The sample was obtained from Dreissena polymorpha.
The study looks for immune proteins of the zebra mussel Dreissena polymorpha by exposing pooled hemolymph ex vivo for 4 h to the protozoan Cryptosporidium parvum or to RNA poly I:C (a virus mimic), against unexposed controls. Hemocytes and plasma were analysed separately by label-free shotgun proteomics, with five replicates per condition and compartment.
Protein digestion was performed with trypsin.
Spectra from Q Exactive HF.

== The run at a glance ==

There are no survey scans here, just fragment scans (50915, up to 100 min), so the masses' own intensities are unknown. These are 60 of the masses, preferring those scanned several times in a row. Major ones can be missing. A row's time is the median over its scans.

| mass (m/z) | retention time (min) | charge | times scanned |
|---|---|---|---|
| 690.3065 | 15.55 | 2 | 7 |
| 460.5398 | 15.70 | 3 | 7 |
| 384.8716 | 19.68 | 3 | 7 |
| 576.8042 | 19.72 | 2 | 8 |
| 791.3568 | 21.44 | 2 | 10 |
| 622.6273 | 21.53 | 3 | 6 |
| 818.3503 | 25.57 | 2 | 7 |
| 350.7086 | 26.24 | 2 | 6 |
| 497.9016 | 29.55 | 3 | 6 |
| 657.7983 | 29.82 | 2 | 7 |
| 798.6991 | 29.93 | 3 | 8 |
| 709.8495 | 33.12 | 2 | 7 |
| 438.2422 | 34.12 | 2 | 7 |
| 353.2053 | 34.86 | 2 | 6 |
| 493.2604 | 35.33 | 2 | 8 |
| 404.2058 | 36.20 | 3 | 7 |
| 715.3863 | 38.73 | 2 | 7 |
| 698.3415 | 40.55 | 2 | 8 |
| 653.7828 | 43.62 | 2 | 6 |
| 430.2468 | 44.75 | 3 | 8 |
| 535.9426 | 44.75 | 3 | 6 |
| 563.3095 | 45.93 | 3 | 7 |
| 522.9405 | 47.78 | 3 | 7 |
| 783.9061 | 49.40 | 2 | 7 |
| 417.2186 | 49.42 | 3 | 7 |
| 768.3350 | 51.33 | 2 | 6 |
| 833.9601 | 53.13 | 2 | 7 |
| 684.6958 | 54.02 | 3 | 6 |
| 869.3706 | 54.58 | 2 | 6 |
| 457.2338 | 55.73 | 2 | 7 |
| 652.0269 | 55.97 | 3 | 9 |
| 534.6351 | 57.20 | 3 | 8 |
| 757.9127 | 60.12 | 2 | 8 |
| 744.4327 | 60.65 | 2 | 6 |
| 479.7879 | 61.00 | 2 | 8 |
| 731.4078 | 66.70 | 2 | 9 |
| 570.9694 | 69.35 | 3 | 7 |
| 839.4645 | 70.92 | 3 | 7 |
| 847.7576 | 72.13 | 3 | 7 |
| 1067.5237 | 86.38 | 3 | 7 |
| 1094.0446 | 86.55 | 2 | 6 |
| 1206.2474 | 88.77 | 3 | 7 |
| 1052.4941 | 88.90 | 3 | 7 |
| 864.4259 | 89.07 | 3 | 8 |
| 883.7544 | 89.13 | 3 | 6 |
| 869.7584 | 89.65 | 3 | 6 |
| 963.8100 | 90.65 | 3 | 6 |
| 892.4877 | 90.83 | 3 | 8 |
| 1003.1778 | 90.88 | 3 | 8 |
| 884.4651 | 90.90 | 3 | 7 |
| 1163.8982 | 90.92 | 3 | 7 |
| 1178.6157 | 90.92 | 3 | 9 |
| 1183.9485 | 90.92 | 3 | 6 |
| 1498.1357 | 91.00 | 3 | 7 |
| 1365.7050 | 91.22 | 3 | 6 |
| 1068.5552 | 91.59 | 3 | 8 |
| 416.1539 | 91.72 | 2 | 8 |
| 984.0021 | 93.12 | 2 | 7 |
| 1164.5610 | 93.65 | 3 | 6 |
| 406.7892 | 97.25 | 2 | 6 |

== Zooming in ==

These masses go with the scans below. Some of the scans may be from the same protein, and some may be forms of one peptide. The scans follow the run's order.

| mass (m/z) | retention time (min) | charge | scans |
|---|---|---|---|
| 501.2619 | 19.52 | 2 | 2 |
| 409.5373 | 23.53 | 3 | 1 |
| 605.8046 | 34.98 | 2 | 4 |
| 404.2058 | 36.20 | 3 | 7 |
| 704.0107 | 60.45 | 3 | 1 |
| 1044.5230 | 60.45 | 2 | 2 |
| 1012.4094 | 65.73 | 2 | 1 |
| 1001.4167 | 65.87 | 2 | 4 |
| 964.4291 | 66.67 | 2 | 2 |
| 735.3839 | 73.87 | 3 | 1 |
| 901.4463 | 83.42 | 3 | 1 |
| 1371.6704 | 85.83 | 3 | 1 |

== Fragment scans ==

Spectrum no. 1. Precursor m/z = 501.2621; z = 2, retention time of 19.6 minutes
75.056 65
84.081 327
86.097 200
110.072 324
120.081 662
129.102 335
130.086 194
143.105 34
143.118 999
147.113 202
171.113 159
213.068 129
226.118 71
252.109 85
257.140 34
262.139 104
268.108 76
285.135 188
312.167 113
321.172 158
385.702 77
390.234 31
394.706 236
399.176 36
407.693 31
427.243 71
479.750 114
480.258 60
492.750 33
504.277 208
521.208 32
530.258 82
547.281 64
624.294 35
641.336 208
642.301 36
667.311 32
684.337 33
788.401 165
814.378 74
Annotation: no assignments
Candidate: none found

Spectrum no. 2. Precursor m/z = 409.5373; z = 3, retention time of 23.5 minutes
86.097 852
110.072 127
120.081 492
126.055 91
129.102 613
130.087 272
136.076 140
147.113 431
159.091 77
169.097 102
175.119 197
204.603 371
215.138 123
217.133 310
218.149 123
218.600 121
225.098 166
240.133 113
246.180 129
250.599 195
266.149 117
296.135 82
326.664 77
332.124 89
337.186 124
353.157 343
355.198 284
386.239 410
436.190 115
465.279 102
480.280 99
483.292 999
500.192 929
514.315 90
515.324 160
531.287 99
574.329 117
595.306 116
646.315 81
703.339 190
Annotation: 147.113 = y1 +K | 218.149 = y2 +A | 386.239 = y4 +PA | 483.292 = y5 +P | 225.098 = b2 +SH | 296.135 = b3 +A | 353.157 = b4 +G | 500.192 = b5 +M[Oxidation] | 250.599 = b5 2+ | 129.102 = y1-H2O | 130.087 = y1-NH3 | 436.190 = b5-CH4SO | 169.097 = internal-PA | 240.133 = internal-PAA | 266.149 = internal-PPA | 337.186 = internal-PPAA | 110.072 = imm H | 120.081 = imm F
Candidate: SHAGM[Oxidation]PFPPAAK
Estimated confidence: 99%
Protein: Arginine kinase (DPMN_045310, A0A9D4I1A3)

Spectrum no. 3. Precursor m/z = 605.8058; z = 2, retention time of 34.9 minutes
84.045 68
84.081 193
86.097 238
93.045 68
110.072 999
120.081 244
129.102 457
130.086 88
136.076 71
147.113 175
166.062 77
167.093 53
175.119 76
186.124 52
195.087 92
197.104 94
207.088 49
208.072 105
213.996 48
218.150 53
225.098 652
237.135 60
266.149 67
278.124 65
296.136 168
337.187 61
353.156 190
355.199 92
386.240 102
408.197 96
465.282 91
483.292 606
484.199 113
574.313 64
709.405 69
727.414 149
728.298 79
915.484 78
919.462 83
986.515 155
Relative to scan 2, the neutral mass is about 15.99 Da lighter. The peaks in common include that scan's b2, b3, b4, y1, y2, y4 and y5. Shifted by that mass: that scan's b5 to 484.199.
Annotation: 147.113 = y1 +K | 218.150 = y2 +A | 386.240 = y4 +PA | 483.292 = y5 +P | 727.414 = y7 +PF | 915.484 = y9 +GM | 986.515 = y10 +A | 225.098 = b2 +SH | 296.136 = b3 +A | 353.156 = b4 +G | 484.199 = b5 +M | 129.102 = y1-H2O | 130.086 = y1-NH3 | 207.088 = b2-H2O | 278.124 = b3-H2O | 197.104 = a2 | 266.149 = internal-PPA | 337.187 = internal-PPAA | 84.081 = imm K-NH3 | 110.072 = imm H | 120.081 = imm F
Candidate: SHAGMPFPPAAK
Estimated confidence: 99%
Protein: Arginine kinase (DPMN_045310, A0A9D4I1A3)

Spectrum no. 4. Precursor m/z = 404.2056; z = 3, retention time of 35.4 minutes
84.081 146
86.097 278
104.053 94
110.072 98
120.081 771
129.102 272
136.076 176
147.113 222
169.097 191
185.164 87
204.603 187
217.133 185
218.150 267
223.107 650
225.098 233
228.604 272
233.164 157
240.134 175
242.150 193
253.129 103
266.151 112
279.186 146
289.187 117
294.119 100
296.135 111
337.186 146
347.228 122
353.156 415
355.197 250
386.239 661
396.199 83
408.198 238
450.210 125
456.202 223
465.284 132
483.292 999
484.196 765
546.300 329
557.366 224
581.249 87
The same neutral mass as scan 3, in a different charge state. Shared peaks include that scan's b2, b3, b4, b5, y1, y2, y4 and y5.
Annotation: 147.113 = y1 +K | 218.150 = y2 +A | 289.187 = y3 +A | 386.239 = y4 +P | 483.292 = y5 +P | 242.150 = y5 2+ | 225.098 = b2 +SH | 296.135 = b3 +A | 353.156 = b4 +G | 484.196 = b5 +M | 581.249 = b6 +P | 129.102 = y1-H2O | 456.202 = a5 | 169.097 = internal-PA | 240.134 = internal-PAA | 266.151 = internal-PPA | 337.186 = internal-PPAA | 84.081 = imm K-NH3 | 104.053 = imm M | 110.072 = imm H | 120.081 = imm F
Candidate: SHAGMPFPPAAK
Estimated confidence: 99%
Protein: Arginine kinase (DPMN_045310, A0A9D4I1A3)

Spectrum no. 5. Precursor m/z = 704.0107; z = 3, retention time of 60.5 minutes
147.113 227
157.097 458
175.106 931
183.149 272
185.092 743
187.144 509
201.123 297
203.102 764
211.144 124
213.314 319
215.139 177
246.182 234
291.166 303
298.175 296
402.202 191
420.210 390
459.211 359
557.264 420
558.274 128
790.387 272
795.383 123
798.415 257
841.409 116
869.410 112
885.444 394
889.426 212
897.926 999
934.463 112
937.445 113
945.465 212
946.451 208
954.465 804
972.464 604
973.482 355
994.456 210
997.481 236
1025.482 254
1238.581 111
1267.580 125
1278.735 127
Annotation: no assignments
Candidate: unidentified

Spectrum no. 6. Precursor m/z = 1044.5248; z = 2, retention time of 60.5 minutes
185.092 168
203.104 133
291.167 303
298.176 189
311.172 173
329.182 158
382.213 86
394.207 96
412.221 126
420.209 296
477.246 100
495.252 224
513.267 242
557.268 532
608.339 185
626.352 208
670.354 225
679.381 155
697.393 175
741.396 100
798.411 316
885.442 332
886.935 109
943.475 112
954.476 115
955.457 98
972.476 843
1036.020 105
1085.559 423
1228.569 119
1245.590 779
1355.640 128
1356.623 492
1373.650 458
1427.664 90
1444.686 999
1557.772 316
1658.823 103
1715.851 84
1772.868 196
Annotation: 291.167 = y3 +GSK | 420.209 = y4 +E | 557.268 = y5 +H | 670.354 = y6 +L | 741.396 = y7 +A | 798.411 = y8 +G | 885.442 = y9 +S | 972.476 = y10 +S | 1085.559 = y11 +I | 1245.590 = y12 +C[Carbamidomethyl] | 1373.650 = y13 +Q | 1444.686 = y14 +A | 1557.772 = y15 +L | 1658.823 = y16 +T | 1715.851 = y17 +G | 1772.868 = y18 +G | 886.935 = y18 2+ | 943.475 = y19 2+ +L | 203.104 = b2 +TT | 955.457 = y10-NH3 | 1228.569 = y12-NH3 | 1355.640 = y13-H2O | 1356.623 = y13-NH3 | 1427.664 = y14-NH3 | 185.092 = b2-H2O | 298.176 = b3-H2O | 412.221 = b5-H2O | 513.267 = b6-H2O | 626.352 = b7-H2O | 697.393 = b8-H2O | 1036.020 = parent-NH3 2+ | 329.182 = internal-TLGG
Candidate: TTLGGTLAQC[Carbamidomethyl]ISSGALHEGSK
Estimated confidence: 99%
Protein: Arginine kinase (DPMN_045310, A0A9D4I1A3)

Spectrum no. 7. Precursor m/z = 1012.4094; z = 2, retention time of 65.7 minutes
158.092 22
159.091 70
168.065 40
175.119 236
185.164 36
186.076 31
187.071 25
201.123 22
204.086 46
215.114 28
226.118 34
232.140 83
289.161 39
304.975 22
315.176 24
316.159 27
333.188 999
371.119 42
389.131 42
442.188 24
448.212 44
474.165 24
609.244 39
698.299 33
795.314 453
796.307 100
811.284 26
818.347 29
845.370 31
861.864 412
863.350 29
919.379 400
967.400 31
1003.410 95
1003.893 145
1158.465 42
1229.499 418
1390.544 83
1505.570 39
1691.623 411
Annotation: 175.119 = y1 +R | 232.140 = y2 +G | 333.188 = y3 +T | 448.212 = y4 +D | 1158.465 = y10 | 1229.499 = y11 +A | 818.347 = y15 2+ | 861.864 = y16 2+ +S | 919.379 = y17 2+ +D | 187.071 = b2 +AD | 389.131 = b4 +DS | 795.314 = b8 | 1691.623 = b16 | 158.092 = y1-NH3 | 215.114 = y2-NH3 | 315.176 = y3-H2O | 316.159 = y3-NH3 | 863.350 = y7-H2O | 371.119 = b4-H2O | 1003.410 = parent-H2O 2+ | 1003.893 = parent-NH3 2+ | 159.091 = imm W
Candidate: ADDSVLGDAGGYSC[Carbamidomethyl]WDTGR with a sodium ion in place of a proton (+21.982 Da) (unlocalised)
Estimated confidence: 90%
Protein: Arginine kinase (DPMN_045310, A0A9D4I1A3)

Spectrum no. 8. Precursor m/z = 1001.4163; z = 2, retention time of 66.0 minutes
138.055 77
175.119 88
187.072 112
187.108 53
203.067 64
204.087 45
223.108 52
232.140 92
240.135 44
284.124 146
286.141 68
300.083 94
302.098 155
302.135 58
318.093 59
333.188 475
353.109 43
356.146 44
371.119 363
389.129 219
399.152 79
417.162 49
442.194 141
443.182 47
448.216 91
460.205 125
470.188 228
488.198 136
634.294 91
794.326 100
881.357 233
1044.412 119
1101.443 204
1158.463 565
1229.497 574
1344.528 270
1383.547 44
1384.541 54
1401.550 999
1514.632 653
Against scan 7, this peptide measures about 21.99 Da lighter. The peaks in common include that scan's b2, b4, y1, y2, y3, y4, y10 and y11.
Annotation: 175.119 = y1 +R | 232.140 = y2 +G | 333.188 = y3 +T | 448.216 = y4 +D | 634.294 = y5 +W | 794.326 = y6 +C[Carbamidomethyl] | 881.357 = y7 +S | 1044.412 = y8 +Y | 1101.443 = y9 +G | 1158.463 = y10 +G | 1229.497 = y11 +A | 1344.528 = y12 +D | 1401.550 = y13 +G | 1514.632 = y14 +L | 187.072 = b2 +AD | 302.098 = b3 +D | 389.129 = b4 +S | 488.198 = b5 +V | 1383.547 = y13-H2O | 371.119 = b4-H2O | 470.188 = b5-H2O | 460.205 = a5 | 187.108 = internal-SV | 203.067 = internal-DS | 284.124 = internal-DSV-H2O | 286.141 = internal-LGD | 300.083 = internal-DDS-H2O | 302.135 = internal-DSV | 318.093 = internal-DDS | 417.162 = internal-DDSV | 1384.541 = y13-H2O isotope
Candidate: ADDSVLGDAGGYSC[Carbamidomethyl]WDTGR
Estimated confidence: 99%
Protein: Arginine kinase (DPMN_045310, A0A9D4I1A3)

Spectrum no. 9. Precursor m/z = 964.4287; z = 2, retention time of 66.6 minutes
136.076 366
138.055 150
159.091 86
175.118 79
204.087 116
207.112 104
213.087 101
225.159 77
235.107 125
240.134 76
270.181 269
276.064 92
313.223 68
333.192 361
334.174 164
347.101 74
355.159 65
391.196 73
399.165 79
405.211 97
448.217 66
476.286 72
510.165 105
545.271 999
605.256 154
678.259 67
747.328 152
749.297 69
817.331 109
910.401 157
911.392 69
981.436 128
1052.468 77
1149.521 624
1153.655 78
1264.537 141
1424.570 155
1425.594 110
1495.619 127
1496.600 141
Annotation: 333.192 = y2 +WK | 448.217 = y3 +D | 545.271 = y4 +P | 747.328 = y6 +SD | 910.401 = y7 +Y | 981.436 = y8 +A | 1052.468 = y9 +A | 1149.521 = y10 +P | 1264.537 = y11 +D | 1424.570 = y12 +C[Carbamidomethyl] | 1495.619 = y13 +A | 270.181 = b3 +VGI | 207.112 = internal-YA-CO | 213.087 = internal-DP | 235.107 = internal-YA | 240.134 = internal-PAA | 276.064 = internal-C[Carbamidomethyl]D | 334.174 = internal-GIY | 347.101 = internal-AC[Carbamidomethyl]D | 355.159 = internal-DPAA | 399.165 = internal-PDW | 405.211 = internal-GIYA | 510.165 = internal-YAC[Carbamidomethyl]D | 605.256 = internal-PAAYSD | 136.076 = imm Y | 159.091 = imm W
Candidate: VGIYAC[Carbamidomethyl]DPAAYSDPDWK
Estimated confidence: 99%
Protein: Arginine kinase (DPMN_045310, A0A9D4I1A3)

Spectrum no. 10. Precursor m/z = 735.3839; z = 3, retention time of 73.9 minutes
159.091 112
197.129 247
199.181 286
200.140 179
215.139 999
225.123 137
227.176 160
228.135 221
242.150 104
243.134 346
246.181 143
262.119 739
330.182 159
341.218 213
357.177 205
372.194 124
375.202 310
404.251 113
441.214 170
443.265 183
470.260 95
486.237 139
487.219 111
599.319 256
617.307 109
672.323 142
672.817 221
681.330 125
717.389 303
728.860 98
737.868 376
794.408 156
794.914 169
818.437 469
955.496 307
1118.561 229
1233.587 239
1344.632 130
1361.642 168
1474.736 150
Annotation: 246.181 = y2 +VK | 404.251 = y4 +GT | 717.389 = y8 | 818.437 = y9 +T | 955.496 = y10 +H | 1118.561 = y11 +Y | 1233.587 = y12 +D | 1361.642 = y13 +Q | 681.330 = y13 2+ | 1474.736 = y14 +I | 737.868 = y14 2+ | 794.408 = y15 2+ +I | 243.134 = b2 +EL | 672.323 = y13-H2O 2+ | 672.817 = y13-NH3 2+ | 728.860 = y14-H2O 2+ | 225.123 = b2-H2O | 372.194 = b3-H2O | 486.237 = b4-H2O | 487.219 = b4-NH3 | 599.319 = b5-H2O | 215.139 = a2 | 199.181 = internal-LI-CO | 200.140 = internal-NL-CO | 227.176 = internal-LI | 228.135 = internal-NL | 242.150 = internal-IQ | 262.119 = internal-FN | 341.218 = internal-NLI | 357.177 = internal-IQD | 375.202 = internal-LFN | 470.260 = internal-IIQD | 794.914 = y15 2+ isotope
Candidate: ELFNLIIQDYHTGNAAGTVK
Estimated confidence: 99%
Protein: Arginine kinase (DPMN_045310, A0A9D4I1A3)

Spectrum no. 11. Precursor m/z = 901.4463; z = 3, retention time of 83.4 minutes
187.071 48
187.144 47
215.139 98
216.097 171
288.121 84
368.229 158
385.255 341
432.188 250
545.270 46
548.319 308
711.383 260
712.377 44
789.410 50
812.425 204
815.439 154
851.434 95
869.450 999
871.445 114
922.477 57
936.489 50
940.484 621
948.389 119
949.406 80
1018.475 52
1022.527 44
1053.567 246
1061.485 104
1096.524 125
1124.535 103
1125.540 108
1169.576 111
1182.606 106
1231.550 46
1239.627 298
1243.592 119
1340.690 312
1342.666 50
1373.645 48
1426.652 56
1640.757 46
Annotation: 385.255 = y3 +PLR | 548.319 = y4 +Y | 711.383 = y5 +Y | 812.425 = y6 +T | 869.450 = y7 +G | 940.484 = y8 +A | 1053.567 = y9 +L | 1182.606 = y10 +E | 1239.627 = y11 +G | 1340.690 = y12 +T | 432.188 = b3 +MEK[Carbamyl] | 545.270 = b4 +L | 948.389 = b8 | 1061.485 = b9 +L | 368.229 = y3-NH3 | 851.434 = y7-H2O | 922.477 = y8-H2O | 1231.550 = b11-H2O | 187.071 = internal-EG | 187.144 = internal-TL-CO | 215.139 = internal-TL | 288.121 = internal-TGE
Candidate: MEK[Carbamyl]LGC[Carbamidomethyl]EGLSTLTGELAGTYYPLR
Estimated confidence: 80%
Competing matches: [Carbamyl]-MEKLGC[Carbamidomethyl]EGLSTLTGELAGTYYPLR (5%)
The fragments leave the site open.
Protein: Arginine kinase (DPMN_045310, A0A9D4I1A3)

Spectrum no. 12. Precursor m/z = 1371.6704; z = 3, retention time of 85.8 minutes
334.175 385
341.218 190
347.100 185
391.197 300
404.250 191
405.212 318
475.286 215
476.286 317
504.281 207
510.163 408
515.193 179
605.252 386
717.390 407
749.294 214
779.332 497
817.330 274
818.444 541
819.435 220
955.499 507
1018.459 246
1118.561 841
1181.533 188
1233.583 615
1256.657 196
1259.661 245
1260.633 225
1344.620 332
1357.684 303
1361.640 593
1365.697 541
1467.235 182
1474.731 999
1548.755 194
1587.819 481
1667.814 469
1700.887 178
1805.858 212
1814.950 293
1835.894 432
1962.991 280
Against scan 10, the neutral mass is about 1908.86 Da heavier. The peaks in common include that scan's y4, y8, y9, y10, y11, y12, y13 and y14.
Annotation: 404.250 = y4 | 475.286 = y5 +A | 717.390 = y8 +GNA | 818.444 = y9 +T | 955.499 = y10 +H | 1118.561 = y11 +Y | 1233.583 = y12 +D | 1361.640 = y13 +Q | 1474.731 = y14 +I | 1587.819 = y15 +I | 1700.887 = y16 +L | 1814.950 = y17 +N | 1259.661 = y22 2+ | 1365.697 = y24 2+ +PD | 1667.814 = y30 2+ | 504.281 = b5 | 779.332 = b7 +C[Carbamidomethyl]D | 1018.459 = b10 +PAA | 1181.533 = b11 +Y | 1344.620 = y13-NH3 | 476.286 = a5 | 334.175 = internal-GIY | 341.218 = internal-NLI | 347.100 = internal-AC[Carbamidomethyl]D | 405.212 = internal-GIYA | 510.163 = internal-YAC[Carbamidomethyl]D | 605.252 = internal-PAAYSD
Candidate: VGIYAC[Carbamidomethyl]DPAAYSDPDWKELFNLIIQDYHTGNAAGTVK
Estimated confidence: 90%
Protein: Arginine kinase (DPMN_045310, A0A9D4I1A3)

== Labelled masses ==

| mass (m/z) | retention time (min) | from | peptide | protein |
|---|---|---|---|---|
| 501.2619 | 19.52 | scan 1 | unassigned | - |
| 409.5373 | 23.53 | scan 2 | SHAGM[Oxidation]PFPPAAK | Arginine kinase (A0A9D4I1A3) |
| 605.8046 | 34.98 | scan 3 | SHAGMPFPPAAK | Arginine kinase (A0A9D4I1A3) |
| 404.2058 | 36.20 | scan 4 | SHAGMPFPPAAK | Arginine kinase (A0A9D4I1A3) |
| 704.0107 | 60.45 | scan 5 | unassigned | - |
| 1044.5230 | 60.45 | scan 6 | TTLGGTLAQC[Carbamidomethyl]ISSGALHEGSK | Arginine kinase (A0A9D4I1A3) |
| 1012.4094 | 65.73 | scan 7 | ADDSVLGDAGGYSC[Carbamidomethyl]WDTGR plus a sodium ion in place of a proton (+21.982 Da), site not determined | Arginine kinase (A0A9D4I1A3) |
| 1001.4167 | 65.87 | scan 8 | ADDSVLGDAGGYSC[Carbamidomethyl]WDTGR | Arginine kinase (A0A9D4I1A3) |
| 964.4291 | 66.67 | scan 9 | VGIYAC[Carbamidomethyl]DPAAYSDPDWK | Arginine kinase (A0A9D4I1A3) |
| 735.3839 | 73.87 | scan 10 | ELFNLIIQDYHTGNAAGTVK | Arginine kinase (A0A9D4I1A3) |
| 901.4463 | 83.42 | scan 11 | MEK[Carbamyl]LGC[Carbamidomethyl]EGLSTLTGELAGTYYPLR (site uncertain) | Arginine kinase (A0A9D4I1A3) |
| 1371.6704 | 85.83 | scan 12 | VGIYAC[Carbamidomethyl]DPAAYSDPDWKELFNLIIQDYHTGNAAGTVK | Arginine kinase (A0A9D4I1A3) |

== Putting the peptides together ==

- Scans 2, 3, 4, 6, 7, 8, 9, 10, 11 and 12: 7 peptides of Arginine kinase (DPMN_045310, A0A9D4I1A3). These scans cover residues 91-148, 183-194, 201-224 and 243-261 of its 765 residues.